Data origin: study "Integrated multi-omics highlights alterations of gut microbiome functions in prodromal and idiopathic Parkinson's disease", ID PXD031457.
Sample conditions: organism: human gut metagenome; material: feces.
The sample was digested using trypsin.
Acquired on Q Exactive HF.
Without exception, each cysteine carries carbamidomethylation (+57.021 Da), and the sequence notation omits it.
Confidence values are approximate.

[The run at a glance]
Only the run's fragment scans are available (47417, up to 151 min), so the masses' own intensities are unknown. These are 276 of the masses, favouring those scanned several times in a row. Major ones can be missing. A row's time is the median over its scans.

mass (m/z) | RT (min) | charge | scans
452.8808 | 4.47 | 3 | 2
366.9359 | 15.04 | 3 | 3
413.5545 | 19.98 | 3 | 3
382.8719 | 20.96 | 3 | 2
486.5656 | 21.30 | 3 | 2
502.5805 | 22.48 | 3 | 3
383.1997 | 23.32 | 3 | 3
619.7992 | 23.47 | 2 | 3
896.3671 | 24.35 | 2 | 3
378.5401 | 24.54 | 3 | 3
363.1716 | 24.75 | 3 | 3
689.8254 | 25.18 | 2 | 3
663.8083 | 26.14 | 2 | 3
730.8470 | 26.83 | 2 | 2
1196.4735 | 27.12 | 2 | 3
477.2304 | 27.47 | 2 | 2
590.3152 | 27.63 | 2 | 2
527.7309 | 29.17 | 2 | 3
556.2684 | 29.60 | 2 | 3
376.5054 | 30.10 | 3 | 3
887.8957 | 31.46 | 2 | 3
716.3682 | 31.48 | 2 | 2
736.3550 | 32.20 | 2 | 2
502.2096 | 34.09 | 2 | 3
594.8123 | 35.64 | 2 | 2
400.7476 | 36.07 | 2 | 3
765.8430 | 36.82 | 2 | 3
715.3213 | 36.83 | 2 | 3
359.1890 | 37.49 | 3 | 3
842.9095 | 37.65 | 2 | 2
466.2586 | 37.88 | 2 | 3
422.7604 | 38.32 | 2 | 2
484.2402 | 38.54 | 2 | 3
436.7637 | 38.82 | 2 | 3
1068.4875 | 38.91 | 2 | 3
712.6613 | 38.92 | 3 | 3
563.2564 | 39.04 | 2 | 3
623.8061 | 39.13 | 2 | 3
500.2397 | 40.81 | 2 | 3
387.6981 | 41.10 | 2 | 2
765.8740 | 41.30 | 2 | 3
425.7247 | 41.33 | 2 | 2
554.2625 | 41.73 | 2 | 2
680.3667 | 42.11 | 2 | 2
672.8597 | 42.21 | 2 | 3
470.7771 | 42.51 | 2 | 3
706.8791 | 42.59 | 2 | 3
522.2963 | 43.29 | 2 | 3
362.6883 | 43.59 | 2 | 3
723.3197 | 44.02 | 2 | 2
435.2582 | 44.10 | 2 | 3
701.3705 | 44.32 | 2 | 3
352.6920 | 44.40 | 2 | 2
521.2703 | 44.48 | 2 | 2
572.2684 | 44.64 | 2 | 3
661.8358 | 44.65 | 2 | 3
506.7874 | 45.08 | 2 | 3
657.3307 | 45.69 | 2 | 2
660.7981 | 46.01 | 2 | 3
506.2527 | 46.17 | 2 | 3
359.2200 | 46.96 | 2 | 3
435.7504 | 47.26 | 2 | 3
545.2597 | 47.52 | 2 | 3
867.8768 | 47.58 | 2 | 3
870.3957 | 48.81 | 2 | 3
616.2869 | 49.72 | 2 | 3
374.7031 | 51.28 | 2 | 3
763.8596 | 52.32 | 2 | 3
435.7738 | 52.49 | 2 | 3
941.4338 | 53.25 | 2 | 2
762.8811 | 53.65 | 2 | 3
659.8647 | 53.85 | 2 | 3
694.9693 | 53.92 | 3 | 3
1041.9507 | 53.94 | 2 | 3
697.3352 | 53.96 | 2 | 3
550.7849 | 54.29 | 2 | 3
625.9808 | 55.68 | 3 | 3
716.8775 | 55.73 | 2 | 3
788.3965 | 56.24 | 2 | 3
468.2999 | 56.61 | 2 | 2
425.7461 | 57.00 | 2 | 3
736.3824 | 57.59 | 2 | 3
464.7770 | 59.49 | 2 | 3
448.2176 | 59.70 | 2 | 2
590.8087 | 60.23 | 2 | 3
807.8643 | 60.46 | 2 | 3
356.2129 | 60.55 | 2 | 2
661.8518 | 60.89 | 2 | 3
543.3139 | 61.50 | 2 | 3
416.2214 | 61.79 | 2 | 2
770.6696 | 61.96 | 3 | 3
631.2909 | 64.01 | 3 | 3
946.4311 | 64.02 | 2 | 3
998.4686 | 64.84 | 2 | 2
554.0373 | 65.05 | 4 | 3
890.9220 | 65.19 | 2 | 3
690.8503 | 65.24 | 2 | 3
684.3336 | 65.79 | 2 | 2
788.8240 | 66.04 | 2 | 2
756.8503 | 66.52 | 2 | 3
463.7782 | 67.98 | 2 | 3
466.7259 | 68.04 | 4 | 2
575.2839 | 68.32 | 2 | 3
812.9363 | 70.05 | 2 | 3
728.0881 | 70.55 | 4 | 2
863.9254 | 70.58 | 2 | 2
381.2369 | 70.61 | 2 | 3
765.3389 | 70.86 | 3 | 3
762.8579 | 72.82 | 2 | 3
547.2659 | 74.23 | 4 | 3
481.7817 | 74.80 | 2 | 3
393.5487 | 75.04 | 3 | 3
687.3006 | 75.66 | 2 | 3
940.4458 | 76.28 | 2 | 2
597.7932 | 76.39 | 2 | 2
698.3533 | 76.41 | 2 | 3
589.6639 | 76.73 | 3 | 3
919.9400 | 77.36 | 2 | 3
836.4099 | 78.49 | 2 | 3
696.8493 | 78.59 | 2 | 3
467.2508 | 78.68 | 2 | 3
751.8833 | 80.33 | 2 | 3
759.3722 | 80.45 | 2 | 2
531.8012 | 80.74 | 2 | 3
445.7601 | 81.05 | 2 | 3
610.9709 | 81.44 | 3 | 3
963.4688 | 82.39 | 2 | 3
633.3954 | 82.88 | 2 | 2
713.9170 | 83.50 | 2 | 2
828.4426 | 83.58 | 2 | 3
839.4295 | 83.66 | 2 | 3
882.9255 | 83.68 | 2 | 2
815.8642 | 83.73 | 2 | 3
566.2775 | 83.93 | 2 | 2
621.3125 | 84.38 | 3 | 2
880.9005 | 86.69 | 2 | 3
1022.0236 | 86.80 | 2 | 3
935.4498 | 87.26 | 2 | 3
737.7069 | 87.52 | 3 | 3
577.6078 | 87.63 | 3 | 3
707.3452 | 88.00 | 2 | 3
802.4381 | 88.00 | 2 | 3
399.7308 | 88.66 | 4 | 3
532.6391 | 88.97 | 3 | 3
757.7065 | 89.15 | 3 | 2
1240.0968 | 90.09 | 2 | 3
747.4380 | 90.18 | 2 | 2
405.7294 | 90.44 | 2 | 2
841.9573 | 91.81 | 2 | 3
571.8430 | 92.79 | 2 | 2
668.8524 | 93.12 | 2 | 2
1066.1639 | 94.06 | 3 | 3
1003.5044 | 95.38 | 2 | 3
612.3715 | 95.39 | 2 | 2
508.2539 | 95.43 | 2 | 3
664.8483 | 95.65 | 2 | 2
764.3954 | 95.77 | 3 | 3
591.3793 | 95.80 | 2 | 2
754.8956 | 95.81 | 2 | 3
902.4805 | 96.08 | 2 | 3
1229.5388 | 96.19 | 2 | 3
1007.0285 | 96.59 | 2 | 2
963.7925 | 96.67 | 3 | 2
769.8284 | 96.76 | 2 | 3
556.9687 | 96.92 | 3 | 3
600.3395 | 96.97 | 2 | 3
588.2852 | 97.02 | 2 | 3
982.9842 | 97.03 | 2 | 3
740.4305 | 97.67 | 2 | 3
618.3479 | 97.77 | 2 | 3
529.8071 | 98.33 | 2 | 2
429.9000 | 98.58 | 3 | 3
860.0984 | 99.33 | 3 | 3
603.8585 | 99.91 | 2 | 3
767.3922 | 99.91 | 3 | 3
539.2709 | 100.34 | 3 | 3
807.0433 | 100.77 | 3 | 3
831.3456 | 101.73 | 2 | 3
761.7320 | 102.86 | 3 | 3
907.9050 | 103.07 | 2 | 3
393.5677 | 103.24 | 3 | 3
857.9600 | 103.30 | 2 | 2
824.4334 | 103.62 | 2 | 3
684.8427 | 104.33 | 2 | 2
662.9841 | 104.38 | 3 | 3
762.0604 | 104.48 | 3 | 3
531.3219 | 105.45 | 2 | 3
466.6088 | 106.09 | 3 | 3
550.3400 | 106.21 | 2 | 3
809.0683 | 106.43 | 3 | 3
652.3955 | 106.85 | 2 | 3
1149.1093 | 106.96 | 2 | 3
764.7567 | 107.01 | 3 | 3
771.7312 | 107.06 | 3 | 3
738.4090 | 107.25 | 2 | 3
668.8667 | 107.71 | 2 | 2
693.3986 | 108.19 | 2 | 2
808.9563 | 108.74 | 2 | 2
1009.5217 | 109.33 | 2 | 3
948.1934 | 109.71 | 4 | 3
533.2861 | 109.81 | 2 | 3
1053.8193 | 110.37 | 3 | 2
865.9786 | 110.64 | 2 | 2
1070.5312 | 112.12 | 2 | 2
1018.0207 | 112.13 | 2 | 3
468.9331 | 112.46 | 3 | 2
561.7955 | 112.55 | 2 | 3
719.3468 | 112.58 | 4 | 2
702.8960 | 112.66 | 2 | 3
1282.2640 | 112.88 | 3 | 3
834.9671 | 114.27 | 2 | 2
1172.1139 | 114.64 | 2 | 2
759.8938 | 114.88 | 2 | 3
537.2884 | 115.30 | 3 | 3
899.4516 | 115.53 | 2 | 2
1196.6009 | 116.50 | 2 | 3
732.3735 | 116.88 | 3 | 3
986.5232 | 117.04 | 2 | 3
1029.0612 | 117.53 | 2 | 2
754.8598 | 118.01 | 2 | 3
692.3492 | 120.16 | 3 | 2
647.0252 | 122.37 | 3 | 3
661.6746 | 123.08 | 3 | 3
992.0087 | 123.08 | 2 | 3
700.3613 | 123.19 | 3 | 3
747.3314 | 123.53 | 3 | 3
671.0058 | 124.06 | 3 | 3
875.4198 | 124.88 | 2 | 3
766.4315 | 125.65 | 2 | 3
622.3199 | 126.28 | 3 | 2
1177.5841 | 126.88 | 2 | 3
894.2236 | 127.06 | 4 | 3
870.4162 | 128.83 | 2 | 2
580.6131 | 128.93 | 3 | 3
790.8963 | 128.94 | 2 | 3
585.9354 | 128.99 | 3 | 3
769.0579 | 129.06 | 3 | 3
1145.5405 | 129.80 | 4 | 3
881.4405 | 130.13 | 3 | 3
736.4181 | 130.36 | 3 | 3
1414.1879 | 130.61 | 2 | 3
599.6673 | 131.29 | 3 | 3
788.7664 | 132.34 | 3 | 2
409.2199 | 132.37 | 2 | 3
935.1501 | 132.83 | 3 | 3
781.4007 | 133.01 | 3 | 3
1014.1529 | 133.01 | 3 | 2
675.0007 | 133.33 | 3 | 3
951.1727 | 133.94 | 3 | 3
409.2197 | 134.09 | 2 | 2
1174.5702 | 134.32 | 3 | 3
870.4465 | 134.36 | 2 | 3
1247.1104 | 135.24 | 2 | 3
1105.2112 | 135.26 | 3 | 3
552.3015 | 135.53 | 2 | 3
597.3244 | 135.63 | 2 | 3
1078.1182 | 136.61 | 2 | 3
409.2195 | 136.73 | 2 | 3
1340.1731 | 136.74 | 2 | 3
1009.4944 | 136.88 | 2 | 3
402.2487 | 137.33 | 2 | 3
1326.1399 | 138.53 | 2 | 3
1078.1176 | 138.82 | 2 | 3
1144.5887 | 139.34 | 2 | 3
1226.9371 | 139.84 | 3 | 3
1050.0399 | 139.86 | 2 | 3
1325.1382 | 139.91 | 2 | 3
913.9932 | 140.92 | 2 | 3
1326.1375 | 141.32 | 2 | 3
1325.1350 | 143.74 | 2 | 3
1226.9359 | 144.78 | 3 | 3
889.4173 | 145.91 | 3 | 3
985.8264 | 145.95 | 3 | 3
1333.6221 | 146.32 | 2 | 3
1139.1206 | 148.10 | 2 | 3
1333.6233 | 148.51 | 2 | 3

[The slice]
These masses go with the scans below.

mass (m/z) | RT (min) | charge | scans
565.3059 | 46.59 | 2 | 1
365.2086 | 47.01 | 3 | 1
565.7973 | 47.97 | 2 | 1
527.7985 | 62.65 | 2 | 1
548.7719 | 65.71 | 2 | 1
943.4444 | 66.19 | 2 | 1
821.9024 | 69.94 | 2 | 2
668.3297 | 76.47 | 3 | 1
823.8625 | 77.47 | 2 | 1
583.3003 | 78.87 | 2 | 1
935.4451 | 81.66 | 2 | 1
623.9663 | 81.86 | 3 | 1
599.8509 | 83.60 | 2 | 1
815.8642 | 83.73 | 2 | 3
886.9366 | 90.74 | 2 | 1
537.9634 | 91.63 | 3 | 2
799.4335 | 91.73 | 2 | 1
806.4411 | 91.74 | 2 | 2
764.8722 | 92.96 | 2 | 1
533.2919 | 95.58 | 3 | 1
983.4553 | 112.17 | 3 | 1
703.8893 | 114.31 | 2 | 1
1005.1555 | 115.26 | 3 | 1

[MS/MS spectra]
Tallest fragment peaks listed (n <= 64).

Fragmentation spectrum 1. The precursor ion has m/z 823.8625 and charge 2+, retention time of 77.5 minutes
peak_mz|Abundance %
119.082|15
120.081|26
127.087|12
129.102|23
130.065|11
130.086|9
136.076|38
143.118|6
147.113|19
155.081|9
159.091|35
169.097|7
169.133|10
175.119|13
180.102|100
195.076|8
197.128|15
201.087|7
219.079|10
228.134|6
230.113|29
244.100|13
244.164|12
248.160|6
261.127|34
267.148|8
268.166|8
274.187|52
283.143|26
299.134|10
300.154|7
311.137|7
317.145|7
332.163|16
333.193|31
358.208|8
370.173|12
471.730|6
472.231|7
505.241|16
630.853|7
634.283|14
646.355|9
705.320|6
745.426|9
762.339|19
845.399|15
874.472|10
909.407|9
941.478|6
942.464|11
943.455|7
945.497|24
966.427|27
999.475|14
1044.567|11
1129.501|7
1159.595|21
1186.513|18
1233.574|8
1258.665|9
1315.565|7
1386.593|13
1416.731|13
ID: LM[Oxidation]AEGYGFGAEGDWK
Chance of being right: 0.99
Close rivals: n/a
Annotation: imm(F) at 120.08, y1-H2O at 129.10, y1-NH3 at 130.09, imm(Y) at 136.08, y1 at 147.11, imm(W) at 159.09, b2-CH4SO at 197.13, b2 at 261.13, b3-CH4SO at 268.17, b3 at 332.16, y2 at 333.19, y4 at 505.24, y5 at 634.28, y6 at 705.32, y7 at 762.34, y8 at 909.41, y9 at 966.43, y10 at 1129.50, y11 at 1186.51, y12 at 1315.57, y13 at 1386.59

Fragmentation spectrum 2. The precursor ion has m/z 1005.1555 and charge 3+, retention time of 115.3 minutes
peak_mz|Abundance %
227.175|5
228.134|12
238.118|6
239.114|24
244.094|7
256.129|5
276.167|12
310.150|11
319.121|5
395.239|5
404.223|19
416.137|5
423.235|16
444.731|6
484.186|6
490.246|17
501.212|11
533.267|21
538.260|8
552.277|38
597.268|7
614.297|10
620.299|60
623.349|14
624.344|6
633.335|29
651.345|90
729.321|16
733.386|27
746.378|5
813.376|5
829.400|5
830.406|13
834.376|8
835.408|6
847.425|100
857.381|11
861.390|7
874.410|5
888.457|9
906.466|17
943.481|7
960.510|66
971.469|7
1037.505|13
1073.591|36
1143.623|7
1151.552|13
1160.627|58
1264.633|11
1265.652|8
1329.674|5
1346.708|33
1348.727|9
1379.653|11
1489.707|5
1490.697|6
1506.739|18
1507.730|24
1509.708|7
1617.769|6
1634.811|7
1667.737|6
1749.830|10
ID: HTAIEVPSAMNLDQCWSLINLSEQTR
Chance of being right: 0.99
Close rivals: n/a
Annotation: int. LI at 227.18, int. NL at 228.13, int. PSA-H2O at 238.12, b2 at 239.11, int. DQ at 244.09, int. PSA at 256.13, y2 at 276.17, b3 at 310.15, a4 at 395.24, y3 at 404.22, b4 at 423.24, b9-H2O^2+ at 444.73, int. PSAMN at 501.21, y4 at 533.27, b5 at 552.28, int. PSAMNL at 614.30, y5 at 620.30, a6 at 623.35, b6-H2O at 633.34, b6 at 651.35, y6 at 733.39, y7-NH3 at 830.41, b15^2+ at 834.38, y7 at 847.43, b9-H2O at 888.46, b9 at 906.47, y8-NH3 at 943.48, y8 at 960.51, b10 at 1037.51, y9 at 1073.59, b11 at 1151.55, y10 at 1160.63, b12 at 1264.63, y11-NH3 at 1329.67, y11 at 1346.71, b13 at 1379.65, b14-H2O at 1489.71, b14-NH3 at 1490.70, y12 at 1506.74, b14 at 1507.73, y13-NH3 at 1617.77, y13 at 1634.81, b15 at 1667.74, y14 at 1749.83

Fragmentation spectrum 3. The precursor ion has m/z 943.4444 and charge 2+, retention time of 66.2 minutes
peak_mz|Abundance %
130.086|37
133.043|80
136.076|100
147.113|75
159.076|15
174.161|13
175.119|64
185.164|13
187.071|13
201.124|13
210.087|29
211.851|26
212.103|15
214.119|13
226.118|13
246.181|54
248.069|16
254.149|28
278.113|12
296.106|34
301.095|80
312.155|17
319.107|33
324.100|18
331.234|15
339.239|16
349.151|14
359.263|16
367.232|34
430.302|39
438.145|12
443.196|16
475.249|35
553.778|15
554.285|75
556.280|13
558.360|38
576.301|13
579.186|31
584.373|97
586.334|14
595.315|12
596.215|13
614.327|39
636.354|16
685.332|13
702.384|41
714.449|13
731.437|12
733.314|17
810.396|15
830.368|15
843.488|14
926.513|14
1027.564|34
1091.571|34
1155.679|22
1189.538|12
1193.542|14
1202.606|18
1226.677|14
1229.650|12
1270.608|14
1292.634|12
ID: ASCYNAQTM[Oxidation]EGVQALVK
Chance of being right: 0.99
Close rivals: n/a
Annotation: y1-NH3 at 130.09, imm(C(cam)) at 133.04, imm(Y) at 136.08, y1 at 147.11, b2 at 159.08, y2 at 246.18, b3-H2O at 301.10, b3 at 319.11, int. YNA at 349.15, y3 at 359.26, y4 at 430.30, int. CYN at 438.15, y5 at 558.36, b5-NH3 at 579.19, b5 at 596.22, y7 at 714.45, y8 at 843.49, y10 at 1091.57, y11-NH3 at 1202.61, y12-CH4SO at 1226.68

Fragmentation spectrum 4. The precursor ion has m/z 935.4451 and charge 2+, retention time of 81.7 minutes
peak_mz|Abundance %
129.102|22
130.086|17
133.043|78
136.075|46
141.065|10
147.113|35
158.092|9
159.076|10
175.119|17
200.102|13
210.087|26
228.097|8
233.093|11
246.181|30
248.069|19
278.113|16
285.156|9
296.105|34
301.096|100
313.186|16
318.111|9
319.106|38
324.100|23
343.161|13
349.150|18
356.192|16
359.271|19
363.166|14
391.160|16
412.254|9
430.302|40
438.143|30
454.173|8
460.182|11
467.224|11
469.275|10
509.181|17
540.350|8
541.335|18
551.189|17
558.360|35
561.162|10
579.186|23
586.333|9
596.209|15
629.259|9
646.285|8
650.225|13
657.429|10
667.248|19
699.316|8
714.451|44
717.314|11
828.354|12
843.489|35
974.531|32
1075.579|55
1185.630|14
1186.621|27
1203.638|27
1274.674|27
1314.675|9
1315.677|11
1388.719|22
Relative to scan 3, the neutral mass is about 16.00 Da lighter. Shared peaks include scan 3's b3, b5, y1, y2, y4, y5, y7 and y8. Moved by the same mass: scan 3's y10 to 1075.58.
ID: ASCYNAQTMEGVQALVK
Chance of being right: 0.99
Close rivals: n/a
Annotation: y1-H2O at 129.10, y1-NH3 at 130.09, imm(C(cam)) at 133.04, imm(Y) at 136.08, b2-H2O at 141.07, y1 at 147.11, b2 at 159.08, int. AQ at 200.10, int. TM at 233.09, y2 at 246.18, int. SC at 248.07, int. YN at 278.11, int. GVQ at 285.16, int. CY-CO at 296.11, b3-H2O at 301.10, int. QAL at 313.19, int. MEG at 318.11, b3 at 319.11, int. CY at 324.10, int. YNA at 349.15, int. GVQA at 356.19, int. VQAL at 412.25, y4 at 430.30, int. CYN at 438.14, int. CYNA at 509.18, y5-NH3 at 541.34, y5 at 558.36, b5-NH3 at 579.19, b5 at 596.21, b6-NH3 at 650.23, y6 at 657.43, b6 at 667.25, y7 at 714.45, y8 at 843.49, y9 at 974.53, y10 at 1075.58, y11-H2O at 1185.63, y11-NH3 at 1186.62, y11 at 1203.64, y12 at 1274.67, y13 at 1388.72

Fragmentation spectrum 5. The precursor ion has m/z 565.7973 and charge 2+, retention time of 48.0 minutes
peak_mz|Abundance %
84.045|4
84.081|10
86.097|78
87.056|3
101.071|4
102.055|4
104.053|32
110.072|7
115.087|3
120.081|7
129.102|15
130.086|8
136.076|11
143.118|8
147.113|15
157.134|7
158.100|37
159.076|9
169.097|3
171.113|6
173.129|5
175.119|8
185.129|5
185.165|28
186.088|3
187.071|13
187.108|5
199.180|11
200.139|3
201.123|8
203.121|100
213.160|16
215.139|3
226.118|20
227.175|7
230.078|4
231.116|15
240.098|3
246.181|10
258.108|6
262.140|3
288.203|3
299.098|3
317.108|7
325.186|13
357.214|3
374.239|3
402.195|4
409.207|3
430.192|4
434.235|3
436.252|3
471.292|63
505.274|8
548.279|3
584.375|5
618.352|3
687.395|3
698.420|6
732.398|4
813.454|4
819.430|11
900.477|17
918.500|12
ID: MVSN[Deamidated]NIPQVK
Chance of being right: 0.98
Close rivals: n/a
Annotation: imm(Q-NH3) at 84.05, imm(K-NH3) at 84.08, imm(L/I) at 86.10, imm(N) at 87.06, imm(Q) at 101.07, imm(M) at 104.05, y1-H2O at 129.10, y1-NH3 at 130.09, y1 at 147.11, int. VS-H2O at 169.10, int. VS at 187.11, a2 at 203.12, int. PQ at 226.12, int. N[Deamidated]N at 230.08, b2 at 231.12, y2 at 246.18, int. SN[Deamidated]N-H2O at 299.10, int. SN[Deamidated]N at 317.11, int. NIP at 325.19, y3-NH3 at 357.21, y3 at 374.24, int. SN[Deamidated]NI at 430.19, y4 at 471.29, y5 at 584.38, y6 at 698.42, y8 at 900.48

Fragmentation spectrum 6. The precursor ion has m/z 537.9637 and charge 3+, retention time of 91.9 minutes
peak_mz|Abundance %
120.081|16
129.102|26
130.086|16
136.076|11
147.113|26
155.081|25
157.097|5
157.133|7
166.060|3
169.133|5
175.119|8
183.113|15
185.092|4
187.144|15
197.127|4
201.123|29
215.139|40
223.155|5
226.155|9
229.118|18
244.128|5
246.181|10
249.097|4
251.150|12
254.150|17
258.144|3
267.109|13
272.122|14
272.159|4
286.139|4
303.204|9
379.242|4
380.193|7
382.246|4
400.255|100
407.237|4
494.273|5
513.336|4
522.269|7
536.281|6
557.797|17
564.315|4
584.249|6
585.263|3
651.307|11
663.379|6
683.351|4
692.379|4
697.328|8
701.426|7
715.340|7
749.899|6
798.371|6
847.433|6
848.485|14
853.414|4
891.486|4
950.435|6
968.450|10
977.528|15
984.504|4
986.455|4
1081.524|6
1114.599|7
ID: unknown

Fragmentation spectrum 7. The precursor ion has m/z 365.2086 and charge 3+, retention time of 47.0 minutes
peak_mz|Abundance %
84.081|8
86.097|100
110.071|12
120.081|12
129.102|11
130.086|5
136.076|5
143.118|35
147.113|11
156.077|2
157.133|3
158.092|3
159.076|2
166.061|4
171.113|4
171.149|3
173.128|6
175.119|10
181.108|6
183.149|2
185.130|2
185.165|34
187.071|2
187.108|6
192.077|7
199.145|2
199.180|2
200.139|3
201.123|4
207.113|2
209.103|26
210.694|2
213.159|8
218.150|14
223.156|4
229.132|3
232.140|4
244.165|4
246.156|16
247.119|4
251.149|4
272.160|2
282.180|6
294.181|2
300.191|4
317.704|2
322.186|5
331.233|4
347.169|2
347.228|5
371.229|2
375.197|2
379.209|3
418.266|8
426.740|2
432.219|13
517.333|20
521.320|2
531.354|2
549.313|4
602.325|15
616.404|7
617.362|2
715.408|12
ID: GIAHIGIGEAR
Chance of being right: 0.99
Close rivals: n/a
Annotation: imm(L/I) at 86.10, imm(H) at 110.07, a2 at 143.12, int. IA-CO at 157.13, y1-NH3 at 158.09, int. GE-CO at 159.08, b2 at 171.11, y1 at 175.12, int. AH-CO at 181.11, int. IA at 185.13, int. GE at 187.07, int. AH at 209.10, int. HI-CO at 223.16, y2-NH3 at 229.13, y2 at 246.16, int. HI at 251.15, int. IAH at 322.19, y3 at 375.20, b4 at 379.21, y8^2+ at 426.74, y4 at 432.22, a6 at 521.32, b6 at 549.31, y6 at 602.33, y7 at 715.41

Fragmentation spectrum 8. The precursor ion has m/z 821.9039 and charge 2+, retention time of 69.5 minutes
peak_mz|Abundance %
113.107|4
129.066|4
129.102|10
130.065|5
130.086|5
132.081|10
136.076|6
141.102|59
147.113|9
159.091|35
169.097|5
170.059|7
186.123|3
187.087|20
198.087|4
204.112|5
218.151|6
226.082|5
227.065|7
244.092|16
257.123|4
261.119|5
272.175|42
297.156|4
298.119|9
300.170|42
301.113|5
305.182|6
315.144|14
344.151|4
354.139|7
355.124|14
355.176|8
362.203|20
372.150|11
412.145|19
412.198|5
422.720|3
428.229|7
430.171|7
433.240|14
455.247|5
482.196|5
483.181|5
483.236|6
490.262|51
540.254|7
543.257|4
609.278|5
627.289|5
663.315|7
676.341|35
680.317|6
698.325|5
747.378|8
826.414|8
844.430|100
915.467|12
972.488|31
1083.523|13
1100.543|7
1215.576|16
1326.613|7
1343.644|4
ID: LWQDQGAPAWGAGSAK
Chance of being right: 0.99
Close rivals: n/a
Annotation: int. GA at 129.07, y1-H2O at 129.10, y1-NH3 at 130.09, int. AP-CO at 141.10, y1 at 147.11, imm(W) at 159.09, int. AP at 169.10, y2 at 218.15, int. QD at 244.09, int. QGA at 257.12, a2 at 272.18, int. GAPA at 297.16, b2 at 300.17, int. DQG at 301.11, y3 at 305.18, int. WQ at 315.14, int. PAW at 355.18, y4 at 362.20, int. QDQ at 372.15, int. PAWG at 412.20, y9^2+ at 422.72, b3 at 428.23, int. WQD at 430.17, y5 at 433.24, int. PAWGA at 483.24, y6 at 490.26, int. PAWGAG at 540.25, b4 at 543.26, y14-H2O^2+ at 663.32, y7 at 676.34, y8 at 747.38, y9-H2O at 826.41, y9 at 844.43, y10 at 915.47, y11 at 972.49, y12-NH3 at 1083.52, y12 at 1100.54, y13 at 1215.58, y14-NH3 at 1326.61, y14 at 1343.64

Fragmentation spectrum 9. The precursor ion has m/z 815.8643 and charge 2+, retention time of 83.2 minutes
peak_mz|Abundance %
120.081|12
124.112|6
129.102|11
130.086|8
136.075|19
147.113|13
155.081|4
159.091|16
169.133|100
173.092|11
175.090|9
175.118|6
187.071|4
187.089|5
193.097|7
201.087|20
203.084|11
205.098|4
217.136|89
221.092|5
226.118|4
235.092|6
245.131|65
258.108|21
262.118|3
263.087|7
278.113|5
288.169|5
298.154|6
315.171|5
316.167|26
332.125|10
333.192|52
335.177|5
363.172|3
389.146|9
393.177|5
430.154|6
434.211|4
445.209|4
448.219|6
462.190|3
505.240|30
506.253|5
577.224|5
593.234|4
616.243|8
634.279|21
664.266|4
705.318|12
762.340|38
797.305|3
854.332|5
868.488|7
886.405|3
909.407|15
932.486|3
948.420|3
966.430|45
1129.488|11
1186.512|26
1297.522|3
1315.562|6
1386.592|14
Compared with scan 1, this peptide measures about 16.00 Da lighter. Shared peaks include scan 1's y6, y7, y8, y9, y10, y11, y12 and y13. Moved by the same mass: scan 1's b2 to 245.13, b3 to 316.17.
ID: LMAEGYGFGAEGDWK
Chance of being right: 0.99
Close rivals: n/a
Annotation: imm(F) at 120.08, y1-H2O at 129.10, y1-NH3 at 130.09, imm(Y) at 136.08, y1 at 147.11, imm(W) at 159.09, int. AE-CO at 173.09, int. MA-CO at 175.09, int. EG at 187.07, int. GY-CO at 193.10, int. AE at 201.09, int. MA at 203.08, int. GF at 205.10, a2 at 217.14, int. GY at 221.09, b2 at 245.13, int. AEG at 258.11, int. GFG at 262.12, int. GYG at 278.11, b3-H2O at 298.15, b3 at 316.17, int. MAE at 332.13, y2 at 333.19, int. MAEG at 389.15, b4 at 445.21, y3 at 448.22, y4 at 505.24, y5 at 634.28, y6 at 705.32, y7 at 762.34, y8 at 909.41, y9-H2O at 948.42, y9 at 966.43, y10 at 1129.49, y11 at 1186.51, y12 at 1315.56, y13 at 1386.59

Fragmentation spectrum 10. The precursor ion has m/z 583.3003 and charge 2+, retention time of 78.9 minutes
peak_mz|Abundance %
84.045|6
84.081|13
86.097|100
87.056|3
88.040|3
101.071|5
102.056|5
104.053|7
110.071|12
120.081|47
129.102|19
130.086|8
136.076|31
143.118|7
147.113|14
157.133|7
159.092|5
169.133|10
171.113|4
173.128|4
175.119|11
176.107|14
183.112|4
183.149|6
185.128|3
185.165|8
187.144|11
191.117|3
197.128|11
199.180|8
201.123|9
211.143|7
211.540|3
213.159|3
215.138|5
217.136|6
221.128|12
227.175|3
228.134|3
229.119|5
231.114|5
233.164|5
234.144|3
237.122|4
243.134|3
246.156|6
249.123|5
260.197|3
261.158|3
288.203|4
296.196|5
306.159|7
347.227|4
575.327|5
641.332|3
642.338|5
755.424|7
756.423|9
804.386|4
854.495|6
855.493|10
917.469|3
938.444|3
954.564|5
ID: FTIDNPMLSK
Chance of being right: 0.99
Close rivals: n/a
Annotation: imm(K-NH3) at 84.08, imm(L/I) at 86.10, imm(N) at 87.06, imm(D) at 88.04, imm(M) at 104.05, imm(F) at 120.08, y1-H2O at 129.10, y1-NH3 at 130.09, y1 at 147.11, a2 at 221.13, b2-H2O at 231.11, y2 at 234.14, b2 at 249.12, y3 at 347.23, y5 at 575.33, y7 at 804.39, y8 at 917.47

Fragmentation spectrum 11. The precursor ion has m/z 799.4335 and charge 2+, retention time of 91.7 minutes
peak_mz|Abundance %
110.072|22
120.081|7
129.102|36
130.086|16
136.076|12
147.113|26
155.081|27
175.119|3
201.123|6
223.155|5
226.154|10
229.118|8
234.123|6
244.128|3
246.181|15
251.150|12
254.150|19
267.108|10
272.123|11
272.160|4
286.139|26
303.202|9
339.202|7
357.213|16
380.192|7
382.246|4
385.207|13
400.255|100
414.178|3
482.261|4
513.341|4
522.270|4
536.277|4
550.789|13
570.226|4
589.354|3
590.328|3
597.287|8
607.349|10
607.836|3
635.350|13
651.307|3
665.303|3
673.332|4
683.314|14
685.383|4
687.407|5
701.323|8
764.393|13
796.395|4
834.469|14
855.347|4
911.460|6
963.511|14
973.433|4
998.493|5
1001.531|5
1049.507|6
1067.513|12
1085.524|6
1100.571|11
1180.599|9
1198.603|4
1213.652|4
ID: IDGVLHEFSSIPGVK
Chance of being right: 0.99
Close rivals: n/a
Annotation: imm(H) at 110.07, imm(F) at 120.08, y1-H2O at 129.10, y1-NH3 at 130.09, y1 at 147.11, int. PG at 155.08, a2 at 201.12, int. LH-CO at 223.16, b2 at 229.12, y2 at 246.18, int. LH at 251.15, int. PGV at 254.15, int. HE at 267.11, int. DGV at 272.12, b3 at 286.14, y3 at 303.20, a4 at 357.21, int. LHE at 380.19, y4-H2O at 382.25, b4 at 385.21, y4 at 400.26, int. HEF at 414.18, y9^2+ at 482.26, y5 at 513.34, y10^2+ at 550.79, b6 at 635.35, y13^2+ at 685.38, y7 at 687.41, b7 at 764.39, y8 at 834.47, b8 at 911.46, y9 at 963.51, b9 at 998.49, b10-H2O at 1067.51, b10 at 1085.52, y10 at 1100.57, b11-H2O at 1180.60, b11 at 1198.60, y11 at 1213.65

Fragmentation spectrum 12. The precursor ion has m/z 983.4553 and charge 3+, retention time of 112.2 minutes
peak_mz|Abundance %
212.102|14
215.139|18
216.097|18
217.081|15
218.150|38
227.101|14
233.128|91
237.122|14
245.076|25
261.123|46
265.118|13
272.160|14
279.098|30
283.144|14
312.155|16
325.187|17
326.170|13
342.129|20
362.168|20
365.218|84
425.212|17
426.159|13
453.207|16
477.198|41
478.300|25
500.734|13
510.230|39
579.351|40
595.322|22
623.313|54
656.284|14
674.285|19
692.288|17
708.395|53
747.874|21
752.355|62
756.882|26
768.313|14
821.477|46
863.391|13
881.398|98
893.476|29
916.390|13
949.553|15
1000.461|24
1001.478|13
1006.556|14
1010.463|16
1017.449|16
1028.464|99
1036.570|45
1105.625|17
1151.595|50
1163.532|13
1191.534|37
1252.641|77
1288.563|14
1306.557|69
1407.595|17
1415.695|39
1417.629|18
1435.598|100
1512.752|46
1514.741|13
ID: LSDHGIEEFYDEPYTDSQIETIFAK selected as M+1
Chance of being right: 0.99
Close rivals: n/a
Annotation: int. TI at 215.14, int. SQ at 216.10, int. TD at 217.08, y2 at 218.15, int. EP at 227.10, int. PY-CO at 233.13, int. YT-CO at 237.12, int. DE at 245.08, int. PY at 261.12, int. YT at 265.12, int. YD at 279.10, b6^2+ at 312.16, int. DEP at 342.13, int. PYT at 362.17, y3 at 365.22, a4 at 425.21, b4 at 453.21, int. PYTD at 477.20, y4 at 478.30, b5 at 510.23, y5 at 579.35, a6 at 595.32, b6 at 623.31, int. PYTDSQ at 692.29, y6 at 708.40, y13-H2O^2+ at 747.87, b7 at 752.36, y13^2+ at 756.88, y7 at 821.48, b8-H2O at 863.39, b8 at 881.40, b9-H2O at 1010.46, b9 at 1028.46, y9 at 1036.57, y10 at 1151.60, a10 at 1163.53, b10 at 1191.53, y11 at 1252.64, b11-H2O at 1288.56, b11 at 1306.56, a12 at 1407.60, y12 at 1415.70, y24^2+ at 1417.63, b12 at 1435.60, y13 at 1512.75

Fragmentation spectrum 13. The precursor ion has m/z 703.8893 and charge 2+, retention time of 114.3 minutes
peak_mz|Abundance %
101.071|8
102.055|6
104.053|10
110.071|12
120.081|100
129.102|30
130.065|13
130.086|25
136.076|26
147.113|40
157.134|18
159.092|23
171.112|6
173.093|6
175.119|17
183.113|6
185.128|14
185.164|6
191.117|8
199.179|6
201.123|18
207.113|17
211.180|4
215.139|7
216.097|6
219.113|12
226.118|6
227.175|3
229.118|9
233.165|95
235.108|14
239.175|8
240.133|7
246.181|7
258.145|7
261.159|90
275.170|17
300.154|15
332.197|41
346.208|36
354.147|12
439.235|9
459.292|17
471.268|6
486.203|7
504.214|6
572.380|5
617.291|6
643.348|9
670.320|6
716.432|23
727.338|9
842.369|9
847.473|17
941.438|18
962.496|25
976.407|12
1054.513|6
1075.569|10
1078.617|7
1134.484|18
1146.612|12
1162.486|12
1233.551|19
ID: LFALDMGSLIAGAK
Chance of being right: 0.99
Close rivals: n/a
Annotation: imm(M) at 104.05, imm(F) at 120.08, y1-H2O at 129.10, y1-NH3 at 130.09, y1 at 147.11, int. AL-CO at 157.13, int. AL at 185.13, int. FA-CO at 191.12, int. LI-CO at 199.18, y2-NH3 at 201.12, int. FA at 219.11, int. LI at 227.18, int. LD at 229.12, a2 at 233.17, y3-NH3 at 258.15, b2 at 261.16, y3 at 275.17, int. ALD at 300.15, b3 at 332.20, y4 at 346.21, y5 at 459.29, y6 at 572.38, y8 at 716.43, y9 at 847.47, y10 at 962.50, y11 at 1075.57, y12 at 1146.61

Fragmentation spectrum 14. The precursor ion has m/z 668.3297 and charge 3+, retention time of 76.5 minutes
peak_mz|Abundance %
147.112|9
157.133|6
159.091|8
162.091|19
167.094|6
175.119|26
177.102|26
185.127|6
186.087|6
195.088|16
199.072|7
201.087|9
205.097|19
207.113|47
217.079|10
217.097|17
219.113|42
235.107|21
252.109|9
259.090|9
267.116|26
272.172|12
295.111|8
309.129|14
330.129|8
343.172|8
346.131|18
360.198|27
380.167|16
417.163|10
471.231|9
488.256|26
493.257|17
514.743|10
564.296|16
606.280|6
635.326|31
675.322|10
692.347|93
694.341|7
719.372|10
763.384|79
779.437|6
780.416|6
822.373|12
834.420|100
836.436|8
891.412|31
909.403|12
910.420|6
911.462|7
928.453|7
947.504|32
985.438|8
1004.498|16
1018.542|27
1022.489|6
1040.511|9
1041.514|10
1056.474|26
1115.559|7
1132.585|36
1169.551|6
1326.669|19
ID: FSEEAIGHNALAAGFQGQR
Chance of being right: 0.99
Close rivals: n/a
Annotation: int. AI-CO at 157.13, int. GH-CO at 167.09, y1 at 175.12, int. GF-CO at 177.10, int. AI at 185.13, int. NA at 186.09, int. GH at 195.09, int. SE-H2O at 199.07, int. EA at 201.09, int. GF at 205.10, a2 at 207.11, int. SE at 217.08, b2-H2O at 217.10, b2 at 235.11, int. HN at 252.11, int. EE at 259.09, int. GHN at 309.13, int. EEA at 330.13, y3-NH3 at 343.17, y3 at 360.20, int. GHNA at 380.17, int. SEEA at 417.16, y4-NH3 at 471.23, y4 at 488.26, y5 at 635.33, y6-NH3 at 675.32, y6 at 692.35, y7 at 763.38, y8 at 834.42, y18^2+ at 928.45, y9 at 947.50, b9 at 985.44, y10 at 1018.54, b10 at 1056.47, y11-NH3 at 1115.56, y11 at 1132.59, b11 at 1169.55, y13 at 1326.67

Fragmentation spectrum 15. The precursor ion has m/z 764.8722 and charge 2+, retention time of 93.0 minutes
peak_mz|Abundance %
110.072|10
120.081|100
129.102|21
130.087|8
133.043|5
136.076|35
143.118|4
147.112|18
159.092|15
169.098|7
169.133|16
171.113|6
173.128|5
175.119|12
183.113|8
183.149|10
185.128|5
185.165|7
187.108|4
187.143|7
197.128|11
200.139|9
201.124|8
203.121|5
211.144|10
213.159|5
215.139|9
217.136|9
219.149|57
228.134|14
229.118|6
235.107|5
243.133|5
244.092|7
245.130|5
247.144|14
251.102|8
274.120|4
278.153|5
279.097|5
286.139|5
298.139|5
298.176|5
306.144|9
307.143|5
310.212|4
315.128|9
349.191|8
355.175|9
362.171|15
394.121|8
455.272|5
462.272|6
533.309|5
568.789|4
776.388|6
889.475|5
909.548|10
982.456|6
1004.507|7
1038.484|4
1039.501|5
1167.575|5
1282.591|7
ID: FVDYDINEALAMK
Chance of being right: 0.99
Close rivals: n/a
Annotation: imm(F) at 120.08, y1-H2O at 129.10, y1-NH3 at 130.09, imm(Y) at 136.08, y1 at 147.11, int. AL at 185.13, int. IN-CO at 200.14, int. DI-CO at 201.12, a2 at 219.15, int. IN at 228.13, int. DI at 229.12, int. NE at 244.09, b2 at 247.14, int. DY-CO at 251.10, y2 at 278.15, int. DY at 279.10, int. NEA at 315.13, y3 at 349.19, b3 at 362.17, int. DYD at 394.12, y4 at 462.27, y5 at 533.31, y7 at 776.39, y8 at 889.48, y9 at 1004.51, y10 at 1167.58, y11 at 1282.59

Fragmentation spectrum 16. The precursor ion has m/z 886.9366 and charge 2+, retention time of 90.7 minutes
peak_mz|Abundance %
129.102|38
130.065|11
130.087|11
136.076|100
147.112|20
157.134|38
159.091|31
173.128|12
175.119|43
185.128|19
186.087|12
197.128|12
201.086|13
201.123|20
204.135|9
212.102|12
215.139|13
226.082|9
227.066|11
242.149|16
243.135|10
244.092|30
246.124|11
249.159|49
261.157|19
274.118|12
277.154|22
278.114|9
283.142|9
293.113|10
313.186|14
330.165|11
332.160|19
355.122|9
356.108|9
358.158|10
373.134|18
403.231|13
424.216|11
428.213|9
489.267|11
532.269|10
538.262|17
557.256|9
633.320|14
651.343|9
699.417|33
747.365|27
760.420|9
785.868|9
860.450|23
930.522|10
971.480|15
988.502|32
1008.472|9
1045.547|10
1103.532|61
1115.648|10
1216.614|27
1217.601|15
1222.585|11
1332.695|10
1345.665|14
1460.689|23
ID: YLSWTLDNQINYNK selected as M+1
Chance of being right: 0.95
Close rivals: n/a
Annotation: y1-H2O at 129.10, y1-NH3 at 130.09, imm(Y) at 136.08, y1 at 147.11, imm(W) at 159.09, a2 at 249.16, y2 at 261.16, b2 at 277.15, int. TLD at 330.17, y3 at 424.22, y4 at 538.26, y5 at 651.34, y8 at 1008.47, y10 at 1222.59

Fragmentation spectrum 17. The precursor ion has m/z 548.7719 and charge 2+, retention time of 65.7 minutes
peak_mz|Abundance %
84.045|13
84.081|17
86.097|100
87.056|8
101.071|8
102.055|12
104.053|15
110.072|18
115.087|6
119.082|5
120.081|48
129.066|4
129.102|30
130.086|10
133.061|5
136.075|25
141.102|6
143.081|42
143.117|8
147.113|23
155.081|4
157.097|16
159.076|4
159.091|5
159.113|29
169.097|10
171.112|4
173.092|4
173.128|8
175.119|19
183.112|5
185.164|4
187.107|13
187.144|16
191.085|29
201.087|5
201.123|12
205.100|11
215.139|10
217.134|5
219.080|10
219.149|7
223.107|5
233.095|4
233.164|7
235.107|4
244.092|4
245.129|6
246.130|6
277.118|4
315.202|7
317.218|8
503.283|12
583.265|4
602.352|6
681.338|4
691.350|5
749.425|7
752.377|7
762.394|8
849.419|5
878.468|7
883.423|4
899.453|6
ID: SMEFVGEGLK
Chance of being right: 0.90
Close rivals: n/a
Annotation: imm(E-H2O) at 84.05, imm(K-NH3) at 84.08, imm(L/I) at 86.10, imm(E) at 102.06, imm(M) at 104.05, imm(F) at 120.08, y1-H2O at 129.10, y1-NH3 at 130.09, y1 at 147.11, a2 at 191.09, b2 at 219.08, int. GEG at 244.09, y3 at 317.22, y5 at 503.28, y6 at 602.35, y7 at 749.43, y8 at 878.47

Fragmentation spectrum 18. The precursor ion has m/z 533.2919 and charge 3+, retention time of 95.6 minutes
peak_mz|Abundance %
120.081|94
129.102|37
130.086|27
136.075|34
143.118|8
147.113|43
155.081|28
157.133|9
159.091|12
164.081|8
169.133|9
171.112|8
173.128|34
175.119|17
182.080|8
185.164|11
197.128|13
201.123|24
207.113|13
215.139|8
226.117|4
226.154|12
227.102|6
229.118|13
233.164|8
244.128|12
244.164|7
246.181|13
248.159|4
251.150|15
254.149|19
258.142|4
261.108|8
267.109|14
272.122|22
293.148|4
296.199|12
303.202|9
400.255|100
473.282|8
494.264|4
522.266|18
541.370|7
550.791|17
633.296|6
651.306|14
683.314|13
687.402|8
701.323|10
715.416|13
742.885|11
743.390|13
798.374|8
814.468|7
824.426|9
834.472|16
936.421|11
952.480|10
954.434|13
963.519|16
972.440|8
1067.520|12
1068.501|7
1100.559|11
Same neutral mass as scan 11, at another charge, but 4 min later. The peaks in common include scan 11's y1, y2, y3, y4, y7, y8, y9 and y10^2+.
ID: IDGVLHEFSSIPGVK
Chance of being right: 0.99
Close rivals: n/a
Annotation: imm(F) at 120.08, y1-H2O at 129.10, y1-NH3 at 130.09, y1 at 147.11, int. PG at 155.08, a2 at 201.12, b2 at 229.12, y2 at 246.18, int. LH at 251.15, int. PGV at 254.15, a3 at 258.14, int. HE at 267.11, int. DGV at 272.12, y3 at 303.20, y4 at 400.26, y10^2+ at 550.79, y7 at 687.40, y14^2+ at 742.89, y14^2+ isotope at 743.39, y8 at 834.47, y9 at 963.52, b10-H2O at 1067.52

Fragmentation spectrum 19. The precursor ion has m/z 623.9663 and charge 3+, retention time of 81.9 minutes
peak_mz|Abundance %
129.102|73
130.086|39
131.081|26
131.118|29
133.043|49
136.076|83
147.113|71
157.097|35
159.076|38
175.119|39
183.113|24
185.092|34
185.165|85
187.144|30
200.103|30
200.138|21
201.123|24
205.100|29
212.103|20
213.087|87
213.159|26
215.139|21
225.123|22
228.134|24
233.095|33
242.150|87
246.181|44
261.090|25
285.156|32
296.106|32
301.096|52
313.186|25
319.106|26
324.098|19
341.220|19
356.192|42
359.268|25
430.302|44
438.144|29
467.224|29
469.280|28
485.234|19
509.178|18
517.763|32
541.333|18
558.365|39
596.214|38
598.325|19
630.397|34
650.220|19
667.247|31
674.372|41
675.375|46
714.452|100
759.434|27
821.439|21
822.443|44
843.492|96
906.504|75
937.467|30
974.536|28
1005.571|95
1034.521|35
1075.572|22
Same neutral mass as scan 4, at another charge and at about the same time. The peaks in common include scan 4's y1, y2, y4, y5, y7, y8, y9 and y10.
ID: ASCYNAQTMEGVQALVK
Chance of being right: 0.99
Close rivals: n/a
Annotation: y1-H2O at 129.10, y1-NH3 at 130.09, a2 at 131.08, imm(C(cam)) at 133.04, imm(Y) at 136.08, y1 at 147.11, b2 at 159.08, y2 at 246.18, int. GVQ at 285.16, b3-H2O at 301.10, int. QAL at 313.19, b3 at 319.11, int. GVQA at 356.19, y3 at 359.27, y4 at 430.30, int. CYN at 438.14, int. CYNA at 509.18, y5-NH3 at 541.33, y5 at 558.37, b5 at 596.21, b6-NH3 at 650.22, b6 at 667.25, y7 at 714.45, y8 at 843.49, y9 at 974.54, y10 at 1075.57

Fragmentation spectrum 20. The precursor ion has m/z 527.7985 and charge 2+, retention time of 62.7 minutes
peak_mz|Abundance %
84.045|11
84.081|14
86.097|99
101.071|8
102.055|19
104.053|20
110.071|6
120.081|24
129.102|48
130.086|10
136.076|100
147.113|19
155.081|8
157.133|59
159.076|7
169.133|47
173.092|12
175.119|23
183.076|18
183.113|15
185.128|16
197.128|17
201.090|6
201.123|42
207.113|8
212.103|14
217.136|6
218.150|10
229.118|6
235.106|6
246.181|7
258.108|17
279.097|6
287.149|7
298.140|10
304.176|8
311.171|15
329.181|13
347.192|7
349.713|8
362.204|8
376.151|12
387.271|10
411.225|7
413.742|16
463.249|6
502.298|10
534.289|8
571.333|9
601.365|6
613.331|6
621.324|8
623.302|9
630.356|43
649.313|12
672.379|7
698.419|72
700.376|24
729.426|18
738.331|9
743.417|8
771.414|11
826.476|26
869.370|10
ID: EAGVPAELIR
Chance of being right: 0.98
Close rivals: n/a
Annotation: imm(E-H2O) at 84.05, imm(L/I) at 86.10, a1 at 102.06, a2 at 173.09, y1 at 175.12, b2-H2O at 183.08, b2 at 201.09, b3 at 258.11, int. PAE at 298.14, y6^2+ at 349.71, int. PAEL at 411.23, y5 at 601.37, y6 at 698.42

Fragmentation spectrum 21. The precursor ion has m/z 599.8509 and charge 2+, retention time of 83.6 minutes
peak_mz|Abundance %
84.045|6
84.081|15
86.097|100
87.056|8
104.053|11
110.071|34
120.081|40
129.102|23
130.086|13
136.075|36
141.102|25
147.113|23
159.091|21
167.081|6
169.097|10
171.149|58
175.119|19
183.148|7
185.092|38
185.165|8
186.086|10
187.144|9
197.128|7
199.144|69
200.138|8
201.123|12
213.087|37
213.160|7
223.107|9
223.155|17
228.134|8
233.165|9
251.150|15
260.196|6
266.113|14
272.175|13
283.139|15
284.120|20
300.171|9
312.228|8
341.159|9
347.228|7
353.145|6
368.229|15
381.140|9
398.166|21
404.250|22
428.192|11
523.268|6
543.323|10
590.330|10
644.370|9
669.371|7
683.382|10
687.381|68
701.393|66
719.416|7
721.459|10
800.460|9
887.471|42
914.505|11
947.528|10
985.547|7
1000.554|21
ID: VVLWGTGTPLR
Chance of being right: 0.95
Close rivals: n/a
Annotation: imm(L/I) at 86.10, imm(W) at 159.09, a2 at 171.15, y1 at 175.12, b2 at 199.14, b3 at 312.23, y3-NH3 at 368.23, y5 at 543.32, y6 at 644.37, y7-H2O at 683.38, y7 at 701.39, y8 at 887.47, y9 at 1000.55

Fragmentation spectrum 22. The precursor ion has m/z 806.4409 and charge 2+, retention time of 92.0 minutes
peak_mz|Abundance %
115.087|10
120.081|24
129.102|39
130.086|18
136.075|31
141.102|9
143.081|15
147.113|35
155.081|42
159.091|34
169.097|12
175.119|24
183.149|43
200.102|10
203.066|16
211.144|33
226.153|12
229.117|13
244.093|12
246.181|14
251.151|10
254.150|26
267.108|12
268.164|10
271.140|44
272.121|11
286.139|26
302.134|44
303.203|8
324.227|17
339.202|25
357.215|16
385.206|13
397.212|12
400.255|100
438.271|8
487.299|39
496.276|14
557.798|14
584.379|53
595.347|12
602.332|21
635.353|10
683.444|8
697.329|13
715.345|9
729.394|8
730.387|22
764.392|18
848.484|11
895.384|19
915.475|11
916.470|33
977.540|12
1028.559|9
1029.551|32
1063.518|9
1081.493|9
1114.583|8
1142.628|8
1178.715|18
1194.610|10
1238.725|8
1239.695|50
ID: unknown

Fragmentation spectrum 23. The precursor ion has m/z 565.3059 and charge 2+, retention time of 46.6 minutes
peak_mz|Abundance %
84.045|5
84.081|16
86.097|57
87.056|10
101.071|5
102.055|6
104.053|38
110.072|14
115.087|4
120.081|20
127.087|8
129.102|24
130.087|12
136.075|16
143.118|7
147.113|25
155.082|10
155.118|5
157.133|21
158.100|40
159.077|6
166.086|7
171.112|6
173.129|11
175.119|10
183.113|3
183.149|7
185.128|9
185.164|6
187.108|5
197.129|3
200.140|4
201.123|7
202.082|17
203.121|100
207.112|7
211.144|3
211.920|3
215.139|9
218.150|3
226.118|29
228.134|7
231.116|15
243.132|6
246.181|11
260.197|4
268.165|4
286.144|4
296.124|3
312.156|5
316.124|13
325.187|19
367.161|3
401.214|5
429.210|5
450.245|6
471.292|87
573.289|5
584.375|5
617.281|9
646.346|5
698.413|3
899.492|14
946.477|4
Against scan 5, this peptide measures about 0.98 Da lighter. The peaks in common include scan 5's b2, y1, y2, y4, y5 and y6. Shifted by that mass: that scan's y8 to 899.49.
ID: MVSNNIPQVK
Chance of being right: 0.99
Close rivals: n/a
Annotation: imm(Q-NH3) at 84.05, imm(K-NH3) at 84.08, imm(L/I) at 86.10, imm(N) at 87.06, imm(Q) at 101.07, imm(M) at 104.05, y1-H2O at 129.10, y1-NH3 at 130.09, y1 at 147.11, int. IP-CO at 183.15, int. VS at 187.11, int. NI-CO at 200.14, int. SN at 202.08, a2 at 203.12, int. IP at 211.14, int. PQ at 226.12, int. NI at 228.13, b2 at 231.12, y2 at 246.18, int. SNN at 316.12, int. NIP at 325.19, int. SNNI at 429.21, y8^2+ at 450.25, y4 at 471.29, y5 at 584.38, y6 at 698.41, y8 at 899.49

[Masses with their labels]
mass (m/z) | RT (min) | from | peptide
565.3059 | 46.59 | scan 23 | MVSNNIPQVK
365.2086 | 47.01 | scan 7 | GIAHIGIGEAR
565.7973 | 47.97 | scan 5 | MVSN[Deamidated]NIPQVK
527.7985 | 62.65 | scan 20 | EAGVPAELIR
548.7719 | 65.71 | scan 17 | SMEFVGEGLK
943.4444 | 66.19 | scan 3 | ASCYNAQTM[Oxidation]EGVQALVK
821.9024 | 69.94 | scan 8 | LWQDQGAPAWGAGSAK
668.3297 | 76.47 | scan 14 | FSEEAIGHNALAAGFQGQR
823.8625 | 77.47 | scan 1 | LM[Oxidation]AEGYGFGAEGDWK
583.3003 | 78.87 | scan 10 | FTIDNPMLSK
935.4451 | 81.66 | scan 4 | ASCYNAQTMEGVQALVK
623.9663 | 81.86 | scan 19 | ASCYNAQTMEGVQALVK
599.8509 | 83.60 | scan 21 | VVLWGTGTPLR
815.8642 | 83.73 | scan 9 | LMAEGYGFGAEGDWK
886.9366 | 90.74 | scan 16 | YLSWTLDNQINYNK selected as M+1
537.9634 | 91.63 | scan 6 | not assigned
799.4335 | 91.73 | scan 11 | IDGVLHEFSSIPGVK
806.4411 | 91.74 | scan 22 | not assigned
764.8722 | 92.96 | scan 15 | FVDYDINEALAMK
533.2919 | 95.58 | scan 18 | IDGVLHEFSSIPGVK
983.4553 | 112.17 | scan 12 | LSDHGIEEFYDEPYTDSQIETIFAK selected as M+1
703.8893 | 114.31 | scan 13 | LFALDMGSLIAGAK
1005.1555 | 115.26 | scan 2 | HTAIEVPSAMNLDQCWSLINLSEQTR